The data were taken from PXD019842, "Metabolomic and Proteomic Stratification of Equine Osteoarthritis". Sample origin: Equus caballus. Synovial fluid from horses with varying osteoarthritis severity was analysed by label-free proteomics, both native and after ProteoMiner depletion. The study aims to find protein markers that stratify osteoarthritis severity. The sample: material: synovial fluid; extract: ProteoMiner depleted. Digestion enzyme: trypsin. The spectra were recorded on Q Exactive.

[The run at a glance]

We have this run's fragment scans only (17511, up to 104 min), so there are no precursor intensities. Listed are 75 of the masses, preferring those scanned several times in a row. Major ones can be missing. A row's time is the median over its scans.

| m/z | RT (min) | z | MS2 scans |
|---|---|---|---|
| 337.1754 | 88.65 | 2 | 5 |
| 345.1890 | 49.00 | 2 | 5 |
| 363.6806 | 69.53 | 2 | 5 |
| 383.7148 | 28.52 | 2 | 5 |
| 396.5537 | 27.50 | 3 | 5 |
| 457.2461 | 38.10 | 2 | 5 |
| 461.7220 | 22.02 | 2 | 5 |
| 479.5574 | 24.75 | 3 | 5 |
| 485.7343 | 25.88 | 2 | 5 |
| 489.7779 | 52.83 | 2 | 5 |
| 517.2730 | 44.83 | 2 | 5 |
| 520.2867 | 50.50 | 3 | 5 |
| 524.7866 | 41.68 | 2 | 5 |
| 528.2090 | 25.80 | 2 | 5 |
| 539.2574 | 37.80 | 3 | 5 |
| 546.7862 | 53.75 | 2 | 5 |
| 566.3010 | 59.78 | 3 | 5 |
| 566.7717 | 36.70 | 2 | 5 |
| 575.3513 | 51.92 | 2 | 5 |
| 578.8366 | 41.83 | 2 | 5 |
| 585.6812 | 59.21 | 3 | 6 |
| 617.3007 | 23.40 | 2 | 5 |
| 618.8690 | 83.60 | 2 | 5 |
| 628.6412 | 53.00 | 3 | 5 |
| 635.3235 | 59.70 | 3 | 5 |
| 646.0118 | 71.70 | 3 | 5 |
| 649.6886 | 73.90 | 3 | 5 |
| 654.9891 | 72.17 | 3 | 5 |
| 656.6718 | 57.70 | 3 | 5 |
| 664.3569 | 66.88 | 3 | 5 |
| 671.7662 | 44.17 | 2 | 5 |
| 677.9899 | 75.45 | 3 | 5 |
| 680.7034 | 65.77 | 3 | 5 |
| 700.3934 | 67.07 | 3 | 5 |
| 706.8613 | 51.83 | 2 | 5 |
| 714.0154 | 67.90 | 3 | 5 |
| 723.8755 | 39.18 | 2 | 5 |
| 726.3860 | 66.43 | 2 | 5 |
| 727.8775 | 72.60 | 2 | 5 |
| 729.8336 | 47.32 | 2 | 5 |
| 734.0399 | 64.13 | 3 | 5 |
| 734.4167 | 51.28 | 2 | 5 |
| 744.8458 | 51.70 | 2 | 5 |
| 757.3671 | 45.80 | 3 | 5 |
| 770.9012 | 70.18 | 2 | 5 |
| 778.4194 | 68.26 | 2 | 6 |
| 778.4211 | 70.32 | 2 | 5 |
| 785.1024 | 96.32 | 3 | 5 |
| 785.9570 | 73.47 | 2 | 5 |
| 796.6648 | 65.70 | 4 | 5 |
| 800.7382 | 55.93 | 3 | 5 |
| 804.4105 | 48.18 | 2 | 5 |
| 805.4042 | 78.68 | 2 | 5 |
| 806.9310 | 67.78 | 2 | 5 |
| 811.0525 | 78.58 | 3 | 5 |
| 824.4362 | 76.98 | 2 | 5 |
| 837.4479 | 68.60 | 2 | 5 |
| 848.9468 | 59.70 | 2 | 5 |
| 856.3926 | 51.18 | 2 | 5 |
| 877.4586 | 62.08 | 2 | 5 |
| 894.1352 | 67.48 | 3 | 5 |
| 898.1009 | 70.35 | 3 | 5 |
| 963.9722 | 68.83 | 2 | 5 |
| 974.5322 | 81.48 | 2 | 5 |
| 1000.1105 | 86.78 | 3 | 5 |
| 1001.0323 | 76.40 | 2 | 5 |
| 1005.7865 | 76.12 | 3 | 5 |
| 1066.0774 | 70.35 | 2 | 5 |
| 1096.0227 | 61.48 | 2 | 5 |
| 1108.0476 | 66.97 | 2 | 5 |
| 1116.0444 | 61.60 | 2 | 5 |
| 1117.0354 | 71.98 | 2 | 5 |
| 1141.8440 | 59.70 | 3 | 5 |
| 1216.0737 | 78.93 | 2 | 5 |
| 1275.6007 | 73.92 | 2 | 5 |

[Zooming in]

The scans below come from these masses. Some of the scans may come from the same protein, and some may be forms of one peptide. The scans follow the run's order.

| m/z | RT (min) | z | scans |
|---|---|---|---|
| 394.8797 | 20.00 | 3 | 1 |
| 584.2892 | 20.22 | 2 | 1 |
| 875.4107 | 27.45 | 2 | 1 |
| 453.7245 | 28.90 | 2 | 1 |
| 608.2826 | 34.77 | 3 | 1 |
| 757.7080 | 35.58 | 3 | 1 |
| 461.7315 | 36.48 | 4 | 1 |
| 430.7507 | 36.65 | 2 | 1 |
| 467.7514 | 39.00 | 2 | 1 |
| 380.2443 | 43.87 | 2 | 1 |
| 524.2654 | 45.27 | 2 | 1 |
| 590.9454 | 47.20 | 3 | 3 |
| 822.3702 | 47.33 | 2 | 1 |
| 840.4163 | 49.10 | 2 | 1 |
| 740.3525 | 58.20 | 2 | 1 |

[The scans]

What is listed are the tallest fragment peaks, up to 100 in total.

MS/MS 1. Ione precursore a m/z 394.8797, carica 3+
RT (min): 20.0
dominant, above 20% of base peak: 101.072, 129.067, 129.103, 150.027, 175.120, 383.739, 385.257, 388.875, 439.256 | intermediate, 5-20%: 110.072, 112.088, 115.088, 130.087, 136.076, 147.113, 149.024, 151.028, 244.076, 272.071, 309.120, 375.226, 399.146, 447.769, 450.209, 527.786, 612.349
Marked peaks:
175.120  y1
385.257  y3
383.739  y6^2+
447.769  y7^2+
527.786  y8^2+
375.226  y6-NH3^2+
439.256  y7-NH3^2+
272.071  b2-NH3
399.146  b3-H2O
101.072  a1
388.875  parent-H2O^3+
112.088  imm(R-NH3)
Best match: QC(+57.02)QPQRPLR
Posterior probability: 99%
Runners-up: nothing close
Protein: Endosialin (CD248, A0A3Q2HA78)

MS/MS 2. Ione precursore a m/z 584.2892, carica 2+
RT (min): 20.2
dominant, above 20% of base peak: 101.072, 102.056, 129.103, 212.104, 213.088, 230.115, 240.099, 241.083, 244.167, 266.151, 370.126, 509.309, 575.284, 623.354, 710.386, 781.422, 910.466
Marked peaks:
244.167  y2
509.309  y5
623.354  y7
710.386  y8
781.422  y9
910.466  y10
129.103  y1-H2O
240.099  b2-H2O
241.083  b2-NH3
370.126  b3-NH3
101.072  a1
230.115  a2
575.284  parent-H2O^2+
212.104  int GGP
266.151  int PPA
102.056  imm(E)
Best match: QEEASGGPPAPK
Posterior probability: 99%
Runners-up: nothing close
Protein: Vasodilator-stimulated phosphoprotein (VASP, F6VZY5)

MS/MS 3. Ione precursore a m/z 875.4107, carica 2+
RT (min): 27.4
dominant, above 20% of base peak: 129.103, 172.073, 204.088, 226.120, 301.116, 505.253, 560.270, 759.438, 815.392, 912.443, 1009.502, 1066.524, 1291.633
Marked peaks:
560.270  y6
815.392  y9
912.443  y10
1009.502  y11
505.253  y11^2+
1066.524  y12
1291.633  y14
172.073  b2
301.116  b3
129.103  y1-H2O
226.120  int PQ
Best match: NGETGPQGPPGPTGPSGDK
Posterior probability: 90%
Runners-up: nothing close
Protein: Collagen type III alpha 1 chain (COL3A1, A0A9L0T3T3)

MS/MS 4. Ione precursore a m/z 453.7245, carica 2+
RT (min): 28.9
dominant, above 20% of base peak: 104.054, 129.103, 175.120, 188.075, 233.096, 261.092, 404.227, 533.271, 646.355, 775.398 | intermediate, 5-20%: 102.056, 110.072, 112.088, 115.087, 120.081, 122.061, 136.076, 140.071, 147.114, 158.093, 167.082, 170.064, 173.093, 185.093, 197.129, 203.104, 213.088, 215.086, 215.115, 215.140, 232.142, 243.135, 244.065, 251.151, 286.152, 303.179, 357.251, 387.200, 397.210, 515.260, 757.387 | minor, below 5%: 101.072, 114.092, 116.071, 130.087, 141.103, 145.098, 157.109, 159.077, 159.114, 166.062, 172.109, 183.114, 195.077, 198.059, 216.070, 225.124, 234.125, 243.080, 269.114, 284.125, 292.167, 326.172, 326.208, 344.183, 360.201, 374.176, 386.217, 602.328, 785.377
Marked peaks:
175.120  y1
232.142  y2
303.179  y3
404.227  y4
533.271  y5
646.355  y6
775.398  y7
261.092  b2
374.176  b3
157.109  y1-H2O
158.093  y1-NH3
215.115  y2-NH3
286.152  y3-NH3
386.217  y4-H2O
387.200  y4-NH3
515.260  y5-H2O
757.387  y7-H2O
243.080  b2-H2O
233.096  a2
145.098  int TA-CO
173.093  int TA
215.140  int EL-CO
225.124  int EL-H2O
243.135  int EL
326.172  int LET-H2O
344.183  int LET
102.056  imm(E)
104.054  imm(M)
112.088  imm(R-NH3)
Best match: MELETAGR
Posterior probability: 99%
Runners-up: nothing close
Protein: Fibrinogen alpha chain (FGA, A0A3Q2HTG2)

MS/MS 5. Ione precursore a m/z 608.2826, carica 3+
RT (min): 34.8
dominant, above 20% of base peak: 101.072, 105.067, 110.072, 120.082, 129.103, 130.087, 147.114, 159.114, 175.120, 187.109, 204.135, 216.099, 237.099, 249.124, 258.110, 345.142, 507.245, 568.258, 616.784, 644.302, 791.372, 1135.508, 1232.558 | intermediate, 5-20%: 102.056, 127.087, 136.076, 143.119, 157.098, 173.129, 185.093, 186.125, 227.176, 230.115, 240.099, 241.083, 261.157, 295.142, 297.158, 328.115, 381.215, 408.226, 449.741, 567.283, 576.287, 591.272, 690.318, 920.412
Marked peaks:
147.114  y1
204.135  y2
507.245  y5
644.302  y6
791.372  y7
920.412  y8
1135.508  y10
568.258  y10^2+
1232.558  y11
616.784  y11^2+
690.318  y12^2+
187.109  b2
129.103  y1-H2O
130.087  y1-NH3
186.125  y2-H2O
297.158  b3-H2O
159.114  a2
157.098  int PS-CO
185.093  int PS
216.099  int SQ
230.115  int QE-CO
240.099  int QE-H2O
258.110  int QE
345.142  int SQE
101.072  imm(Q)
102.056  imm(E)
110.072  imm(H)
120.082  imm(F)
Best match: VSQEFPSQEFHSSEGK
Posterior probability: 99%
Runners-up: nothing close
Protein: Secreted phosphoprotein 1 (SPP1, F7AYC1)

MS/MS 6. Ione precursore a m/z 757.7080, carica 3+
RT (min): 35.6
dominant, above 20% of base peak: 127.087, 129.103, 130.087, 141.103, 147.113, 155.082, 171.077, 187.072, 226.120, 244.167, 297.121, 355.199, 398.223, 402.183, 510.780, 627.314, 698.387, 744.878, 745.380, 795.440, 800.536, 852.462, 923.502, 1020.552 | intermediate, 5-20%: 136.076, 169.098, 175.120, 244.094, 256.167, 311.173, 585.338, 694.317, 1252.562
Marked peaks:
147.113  y1
585.338  y6
698.387  y7
795.440  y8
398.223  y8^2+
852.462  y9
923.502  y10
1020.552  y11
510.780  y11^2+
744.878  y17^2+
187.072  b2
244.094  b3
129.103  y1-H2O
130.087  y1-NH3
127.087  int GP-CO
141.103  int PA-CO
155.082  int GP
169.098  int PA
171.077  int P(+15.99)G
226.120  int PQ
355.199  int AP(+15.99)GI
745.380  y17^2+ iso1
Best match: GEGGAP(+15.99)GIAGPP(+15.99)GGSGPAGPP(+15.99)GPQGVK
Posterior probability: 35%
Runners-up: something else (prob. 65%)
Protein: Collagen type III alpha 1 chain (COL3A1, A0A9L0T3T3), if the peptide is right

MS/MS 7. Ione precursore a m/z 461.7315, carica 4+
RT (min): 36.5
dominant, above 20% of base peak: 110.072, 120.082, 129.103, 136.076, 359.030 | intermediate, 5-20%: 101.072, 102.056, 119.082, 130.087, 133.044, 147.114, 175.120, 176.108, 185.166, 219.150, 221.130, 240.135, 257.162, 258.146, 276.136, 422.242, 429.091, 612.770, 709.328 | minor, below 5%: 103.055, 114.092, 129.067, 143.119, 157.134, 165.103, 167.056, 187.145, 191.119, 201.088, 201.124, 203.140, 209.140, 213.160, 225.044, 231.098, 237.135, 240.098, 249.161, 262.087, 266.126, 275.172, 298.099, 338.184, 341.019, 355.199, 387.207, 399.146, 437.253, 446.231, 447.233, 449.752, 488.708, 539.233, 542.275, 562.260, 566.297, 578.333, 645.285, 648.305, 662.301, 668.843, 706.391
Marked peaks:
147.114  y1
275.172  y2
422.242  y3
578.333  y5
706.391  y6
668.843  y11^2+
446.231  y11^3+
645.285  b5
662.301  b11^2+
129.103  y1-H2O
130.087  y1-NH3
257.162  y2-H2O
258.146  y2-NH3
219.150  a2
209.140  int HV-CO
237.135  int HV
262.087  int TC(+57.02)
266.126  int HQ
276.136  int FQ
298.099  int C(+57.02)H
399.146  int TC(+57.02)H
101.072  imm(Q)
102.056  imm(E)
110.072  imm(H)
120.082  imm(F)
133.044  imm(C(cam))
Best match: VFTC(+57.02)HVEHQQGVFQK
Posterior probability: 99%
Runners-up: nothing close
Protein: Ig mu chain C region (IGHM, A0A3Q2H908)

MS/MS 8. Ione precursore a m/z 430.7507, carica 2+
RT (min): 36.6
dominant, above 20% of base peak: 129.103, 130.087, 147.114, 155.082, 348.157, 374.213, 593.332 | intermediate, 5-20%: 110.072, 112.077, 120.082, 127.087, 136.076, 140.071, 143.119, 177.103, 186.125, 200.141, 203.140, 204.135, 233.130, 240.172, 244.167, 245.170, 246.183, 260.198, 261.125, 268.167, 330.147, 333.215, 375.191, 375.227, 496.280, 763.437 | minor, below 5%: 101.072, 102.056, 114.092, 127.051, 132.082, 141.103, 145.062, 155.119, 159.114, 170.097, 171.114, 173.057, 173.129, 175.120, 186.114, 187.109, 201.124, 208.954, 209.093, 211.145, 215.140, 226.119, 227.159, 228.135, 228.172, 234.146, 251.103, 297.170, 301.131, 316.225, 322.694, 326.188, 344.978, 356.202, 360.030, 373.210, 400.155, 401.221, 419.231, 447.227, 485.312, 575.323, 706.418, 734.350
Marked peaks:
147.114  y1
246.183  y2
333.215  y3
496.280  y4
593.332  y5
297.170  y5^2+
706.418  y6
763.437  y7
155.082  b2
268.167  b3
129.103  y1-H2O
130.087  y1-NH3
228.172  y2-H2O
575.323  y5-H2O
127.087  a2
240.172  a3
143.119  int GI-CO
159.114  int SV-CO
171.114  int GI
187.109  int SV
211.145  int IP
233.130  int PY-CO
251.103  int YS
261.125  int PY
330.147  int PYS-H2O
348.157  int PYS
447.227  int PYSV
136.076  imm(Y)
Best match: PGIPYSVK
Posterior probability: 99%
Runners-up: nothing close
Protein: Complement C5 (C5, A0A9L0RMF3)

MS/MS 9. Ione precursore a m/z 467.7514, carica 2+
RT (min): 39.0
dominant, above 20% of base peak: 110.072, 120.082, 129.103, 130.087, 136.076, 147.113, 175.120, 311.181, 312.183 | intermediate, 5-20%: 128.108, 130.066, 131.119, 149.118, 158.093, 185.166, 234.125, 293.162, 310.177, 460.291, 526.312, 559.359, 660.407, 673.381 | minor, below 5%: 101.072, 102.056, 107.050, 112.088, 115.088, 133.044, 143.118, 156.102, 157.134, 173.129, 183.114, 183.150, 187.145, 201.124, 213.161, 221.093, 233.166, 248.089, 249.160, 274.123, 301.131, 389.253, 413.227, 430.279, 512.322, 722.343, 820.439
Marked peaks:
175.120  y1
413.227  y3
526.312  y4
673.381  y5
158.093  y1-NH3
234.125  a2
110.072  imm(H)
112.088  imm(R-NH3)
120.082  imm(F)
Best match: NFFLTHR
Posterior probability: 99%
Runners-up: nothing close
Protein: Calpain-2 catalytic subunit (CAPN2, F6PGW8)

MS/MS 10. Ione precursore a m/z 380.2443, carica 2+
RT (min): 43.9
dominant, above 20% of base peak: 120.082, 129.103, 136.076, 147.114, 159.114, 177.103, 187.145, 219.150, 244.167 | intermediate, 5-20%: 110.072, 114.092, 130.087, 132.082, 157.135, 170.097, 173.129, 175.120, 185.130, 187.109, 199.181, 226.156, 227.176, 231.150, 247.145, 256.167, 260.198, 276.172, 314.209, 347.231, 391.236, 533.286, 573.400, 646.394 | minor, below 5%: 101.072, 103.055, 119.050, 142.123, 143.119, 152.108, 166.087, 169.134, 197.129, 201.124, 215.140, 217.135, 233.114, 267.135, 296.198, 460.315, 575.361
Marked peaks:
147.114  y1
244.167  y2
391.236  y3
575.361  y5
646.394  y6
185.130  b2
256.167  b3
129.103  y1-H2O
130.087  y1-NH3
226.156  y2-H2O
157.135  a2
120.082  imm(F)
Best match: IAALFPK
Posterior probability: 99%
Runners-up: nothing close
Protein: Alpha-1,4 glucan phosphorylase (PYGL, A0A9L0TSV9)

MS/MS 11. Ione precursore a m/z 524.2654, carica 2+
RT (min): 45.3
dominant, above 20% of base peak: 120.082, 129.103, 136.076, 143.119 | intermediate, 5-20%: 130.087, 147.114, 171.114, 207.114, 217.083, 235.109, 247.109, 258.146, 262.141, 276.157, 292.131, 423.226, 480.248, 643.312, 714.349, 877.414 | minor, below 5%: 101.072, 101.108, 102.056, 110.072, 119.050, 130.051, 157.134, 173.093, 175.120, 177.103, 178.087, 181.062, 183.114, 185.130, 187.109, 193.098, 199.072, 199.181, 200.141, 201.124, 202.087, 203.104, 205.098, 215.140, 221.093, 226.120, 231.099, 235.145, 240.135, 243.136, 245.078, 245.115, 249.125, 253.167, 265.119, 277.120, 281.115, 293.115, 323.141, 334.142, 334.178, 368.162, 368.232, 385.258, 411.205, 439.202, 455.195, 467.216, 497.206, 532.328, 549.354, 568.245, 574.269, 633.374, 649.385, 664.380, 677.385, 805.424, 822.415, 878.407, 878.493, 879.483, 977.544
Marked peaks:
147.114  y1
276.157  y2
423.226  y3
480.248  y4
643.312  y5
714.349  y6
877.414  y7
171.114  b2
334.178  b3
129.103  y1-H2O
130.087  y1-NH3
258.146  y2-H2O
143.119  a2
177.103  int GF-CO
193.098  int YG-CO
205.098  int GF
207.114  int YA-CO
221.093  int YG
235.109  int YA
249.125  int FE-CO
277.120  int FE
292.131  int AYG
334.142  int GFE
368.162  int YGF
439.202  int AYGF
455.195  int YAYG
497.206  int YGFE
101.108  imm(K)
102.056  imm(E)
120.082  imm(F)
136.076  imm(Y)
Best match: GIYAYGFEK
Posterior probability: 99%
Runners-up: nothing close
Protein: RNA helicase (EIF4A1, F6XTN1)

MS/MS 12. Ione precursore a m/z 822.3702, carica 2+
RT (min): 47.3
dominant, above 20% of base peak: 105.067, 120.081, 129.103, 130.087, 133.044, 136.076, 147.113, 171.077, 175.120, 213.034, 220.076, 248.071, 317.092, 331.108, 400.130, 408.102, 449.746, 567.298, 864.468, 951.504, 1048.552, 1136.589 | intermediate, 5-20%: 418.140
Marked peaks:
147.113  y1
567.298  y4
864.468  y7
951.504  y8
1048.552  y9
248.071  b2
408.102  b3
129.103  y1-H2O
130.087  y1-NH3
220.076  a2
120.081  imm(F)
133.044  imm(C(cam))
Best match: SC(+57.02)C(+57.02)TSPSPTVC(+57.02)FLK
Posterior probability: 99%
Runners-up: nothing close
Protein: Vitamin D-binding protein (GC, F6T0P6)

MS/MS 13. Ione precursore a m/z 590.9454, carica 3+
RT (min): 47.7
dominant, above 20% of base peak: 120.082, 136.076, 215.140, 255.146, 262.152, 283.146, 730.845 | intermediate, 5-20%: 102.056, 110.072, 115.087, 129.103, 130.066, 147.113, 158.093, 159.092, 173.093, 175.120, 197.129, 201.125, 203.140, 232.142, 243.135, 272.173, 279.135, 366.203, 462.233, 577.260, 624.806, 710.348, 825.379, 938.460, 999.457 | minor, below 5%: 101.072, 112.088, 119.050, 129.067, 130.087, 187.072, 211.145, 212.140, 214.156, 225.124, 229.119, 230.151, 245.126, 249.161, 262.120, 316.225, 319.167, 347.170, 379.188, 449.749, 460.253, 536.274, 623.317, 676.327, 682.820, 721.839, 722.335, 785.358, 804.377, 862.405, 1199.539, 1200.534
Marked peaks:
175.120  y1
262.152  y2
462.233  y4
577.260  y5
676.327  y6
862.405  y7
624.806  y10^2+
730.845  y12^2+
804.377  y13^2+
158.093  y1-NH3
245.126  y2-NH3
721.839  y12-H2O^2+
722.335  y12-NH3^2+
283.146  a2
187.072  int DA
785.358  int PDRETW
102.056  imm(E)
112.088  imm(R-NH3)
120.082  imm(F)
136.076  imm(Y)
159.092  imm(W)
Best match: YFPDRETWVDAESR
Posterior probability: 99%
Runners-up: nothing close
Protein: Aggrecan core protein (ACAN, F7C3C6)

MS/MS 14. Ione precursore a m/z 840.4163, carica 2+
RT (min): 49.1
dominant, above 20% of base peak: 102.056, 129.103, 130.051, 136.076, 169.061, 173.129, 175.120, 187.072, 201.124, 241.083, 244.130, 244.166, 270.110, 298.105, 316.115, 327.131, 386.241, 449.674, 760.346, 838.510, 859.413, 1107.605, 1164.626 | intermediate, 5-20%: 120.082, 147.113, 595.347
Marked peaks:
147.113  y1
244.166  y2
386.241  y4
838.510  y8
1107.605  y11
1164.626  y12
187.072  b2
316.115  b3
129.103  y1-H2O
169.061  b2-H2O
298.105  b3-H2O
102.056  a1
270.110  int PGD
327.131  int GPGD
595.347  int PLLEAA
Best match: EGEEAGPGDPLLEAAPK
Posterior probability: 99%
Runners-up: nothing close
Protein: Hsp90 co-chaperone Cdc37 (CDC37, A0A9L0S7L3)

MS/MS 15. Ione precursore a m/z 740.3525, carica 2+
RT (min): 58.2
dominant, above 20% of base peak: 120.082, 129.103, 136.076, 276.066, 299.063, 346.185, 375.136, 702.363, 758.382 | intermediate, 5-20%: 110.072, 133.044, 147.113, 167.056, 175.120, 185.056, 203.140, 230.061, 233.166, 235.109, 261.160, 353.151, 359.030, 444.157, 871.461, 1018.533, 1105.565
Marked peaks:
175.120  y1
346.185  y4
758.382  y8
871.461  y9
1018.533  y10
1105.565  y11
276.066  b2
375.136  b3
444.157  b4-H2O
133.044  a1
233.166  int FI-CO
235.109  int SF
261.160  int FI
120.082  imm(F)
Best match: C(+57.02)DVSFIPSLDGGGR
Posterior probability: 99%
Runners-up: nothing close
Protein: Hexokinase-3 (HK3, F6Z3G9)

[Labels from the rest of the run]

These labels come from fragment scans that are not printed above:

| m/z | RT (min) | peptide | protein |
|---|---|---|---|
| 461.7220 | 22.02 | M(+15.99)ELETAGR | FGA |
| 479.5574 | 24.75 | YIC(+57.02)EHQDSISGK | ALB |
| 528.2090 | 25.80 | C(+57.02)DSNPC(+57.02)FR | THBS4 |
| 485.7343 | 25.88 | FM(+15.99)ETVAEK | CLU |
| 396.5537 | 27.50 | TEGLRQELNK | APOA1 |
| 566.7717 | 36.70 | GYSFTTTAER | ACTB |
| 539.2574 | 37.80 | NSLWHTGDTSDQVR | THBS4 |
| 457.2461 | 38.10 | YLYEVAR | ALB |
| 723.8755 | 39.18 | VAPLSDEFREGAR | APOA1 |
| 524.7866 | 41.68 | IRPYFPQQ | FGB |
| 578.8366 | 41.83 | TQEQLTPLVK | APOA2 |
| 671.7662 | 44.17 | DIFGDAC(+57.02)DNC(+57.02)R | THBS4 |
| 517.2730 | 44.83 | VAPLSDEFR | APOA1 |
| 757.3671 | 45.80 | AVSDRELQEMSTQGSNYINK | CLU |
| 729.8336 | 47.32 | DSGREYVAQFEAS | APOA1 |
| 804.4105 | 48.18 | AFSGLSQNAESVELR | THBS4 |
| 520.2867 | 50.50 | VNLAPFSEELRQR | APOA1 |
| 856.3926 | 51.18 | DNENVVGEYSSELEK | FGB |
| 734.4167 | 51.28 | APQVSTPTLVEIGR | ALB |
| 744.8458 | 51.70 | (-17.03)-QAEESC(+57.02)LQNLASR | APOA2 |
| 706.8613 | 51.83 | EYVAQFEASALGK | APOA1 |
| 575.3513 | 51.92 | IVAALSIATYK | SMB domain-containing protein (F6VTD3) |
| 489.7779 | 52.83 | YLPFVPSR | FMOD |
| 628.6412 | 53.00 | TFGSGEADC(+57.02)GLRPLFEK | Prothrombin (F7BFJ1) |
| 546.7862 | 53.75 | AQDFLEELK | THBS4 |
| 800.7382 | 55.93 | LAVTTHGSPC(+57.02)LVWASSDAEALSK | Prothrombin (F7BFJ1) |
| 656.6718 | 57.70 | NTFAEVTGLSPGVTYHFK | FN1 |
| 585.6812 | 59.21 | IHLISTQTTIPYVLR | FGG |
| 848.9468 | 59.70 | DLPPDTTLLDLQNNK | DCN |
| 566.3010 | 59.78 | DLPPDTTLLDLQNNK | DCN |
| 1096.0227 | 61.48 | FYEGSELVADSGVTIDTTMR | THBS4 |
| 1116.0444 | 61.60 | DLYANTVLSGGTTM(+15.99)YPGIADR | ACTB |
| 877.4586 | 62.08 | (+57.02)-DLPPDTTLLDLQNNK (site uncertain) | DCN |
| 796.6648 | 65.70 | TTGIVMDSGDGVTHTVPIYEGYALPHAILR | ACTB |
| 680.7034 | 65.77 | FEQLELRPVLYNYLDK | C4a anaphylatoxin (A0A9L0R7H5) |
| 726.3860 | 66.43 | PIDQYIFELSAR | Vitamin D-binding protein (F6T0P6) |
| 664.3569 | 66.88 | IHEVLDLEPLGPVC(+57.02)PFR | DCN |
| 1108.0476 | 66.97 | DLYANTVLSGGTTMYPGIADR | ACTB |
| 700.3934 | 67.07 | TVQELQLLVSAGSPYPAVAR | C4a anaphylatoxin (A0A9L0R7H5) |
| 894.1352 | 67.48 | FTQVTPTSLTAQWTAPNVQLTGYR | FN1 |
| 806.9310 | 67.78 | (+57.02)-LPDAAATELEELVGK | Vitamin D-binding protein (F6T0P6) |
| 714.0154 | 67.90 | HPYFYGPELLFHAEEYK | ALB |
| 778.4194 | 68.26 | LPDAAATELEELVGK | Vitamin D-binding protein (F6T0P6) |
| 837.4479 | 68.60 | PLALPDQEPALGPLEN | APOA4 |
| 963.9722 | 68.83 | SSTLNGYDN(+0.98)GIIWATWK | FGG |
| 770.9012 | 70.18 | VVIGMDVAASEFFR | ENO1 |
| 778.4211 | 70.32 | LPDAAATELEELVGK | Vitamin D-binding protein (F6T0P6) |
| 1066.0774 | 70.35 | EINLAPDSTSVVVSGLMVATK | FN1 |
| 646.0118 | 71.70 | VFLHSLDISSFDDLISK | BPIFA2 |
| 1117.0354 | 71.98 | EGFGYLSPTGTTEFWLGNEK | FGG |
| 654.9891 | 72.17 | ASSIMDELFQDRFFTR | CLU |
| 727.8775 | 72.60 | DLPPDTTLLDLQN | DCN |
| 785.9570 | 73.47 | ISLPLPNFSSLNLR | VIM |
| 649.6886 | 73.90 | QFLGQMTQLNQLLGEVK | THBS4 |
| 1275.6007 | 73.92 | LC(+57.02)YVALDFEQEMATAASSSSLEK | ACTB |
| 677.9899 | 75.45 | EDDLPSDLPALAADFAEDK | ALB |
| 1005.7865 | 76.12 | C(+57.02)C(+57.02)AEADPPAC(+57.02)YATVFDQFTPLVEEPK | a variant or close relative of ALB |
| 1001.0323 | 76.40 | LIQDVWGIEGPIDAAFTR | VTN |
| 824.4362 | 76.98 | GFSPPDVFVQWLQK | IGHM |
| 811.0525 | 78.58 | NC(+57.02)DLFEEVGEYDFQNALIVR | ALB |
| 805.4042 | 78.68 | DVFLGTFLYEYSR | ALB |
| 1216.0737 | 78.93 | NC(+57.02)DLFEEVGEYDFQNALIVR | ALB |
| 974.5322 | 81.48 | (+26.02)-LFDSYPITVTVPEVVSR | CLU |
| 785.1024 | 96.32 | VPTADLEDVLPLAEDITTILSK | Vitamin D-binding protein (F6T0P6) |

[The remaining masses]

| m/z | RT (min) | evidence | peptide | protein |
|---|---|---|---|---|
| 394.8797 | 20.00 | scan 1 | QC(+57.02)QPQRPLR | CD248 |
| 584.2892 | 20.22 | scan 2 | QEEASGGPPAPK | VASP |
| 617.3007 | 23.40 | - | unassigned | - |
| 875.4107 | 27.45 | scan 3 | NGETGPQGPPGPTGPSGDK | COL3A1 |
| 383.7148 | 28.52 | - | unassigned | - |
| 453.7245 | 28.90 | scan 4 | MELETAGR | FGA |
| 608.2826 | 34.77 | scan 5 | VSQEFPSQEFHSSEGK | SPP1 |
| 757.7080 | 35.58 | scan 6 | GEGGAP(+15.99)GIAGPP(+15.99)GGSGPAGPP(+15.99)GPQGVK (only a guess) | COL3A1, if the peptide is right |
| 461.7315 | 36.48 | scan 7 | VFTC(+57.02)HVEHQQGVFQK | IGHM |
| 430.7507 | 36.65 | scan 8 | PGIPYSVK | Complement C5 (A0A9L0RMF3) |
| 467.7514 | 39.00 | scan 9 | NFFLTHR | CAPN2 |
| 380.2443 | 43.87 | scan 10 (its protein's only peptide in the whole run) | IAALFPK | PYGL (rests on one peptide) |
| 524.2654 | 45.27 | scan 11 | GIYAYGFEK | EIF4A1 |
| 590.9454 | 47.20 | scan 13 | YFPDRETWVDAESR | ACAN |
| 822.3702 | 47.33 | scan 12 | SC(+57.02)C(+57.02)TSPSPTVC(+57.02)FLK | Vitamin D-binding protein (F6T0P6) |
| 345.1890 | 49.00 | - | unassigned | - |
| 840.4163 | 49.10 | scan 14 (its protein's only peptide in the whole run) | EGEEAGPGDPLLEAAPK | CDC37 (rests on one peptide) |
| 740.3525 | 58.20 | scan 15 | C(+57.02)DVSFIPSLDGGGR | HK3 |
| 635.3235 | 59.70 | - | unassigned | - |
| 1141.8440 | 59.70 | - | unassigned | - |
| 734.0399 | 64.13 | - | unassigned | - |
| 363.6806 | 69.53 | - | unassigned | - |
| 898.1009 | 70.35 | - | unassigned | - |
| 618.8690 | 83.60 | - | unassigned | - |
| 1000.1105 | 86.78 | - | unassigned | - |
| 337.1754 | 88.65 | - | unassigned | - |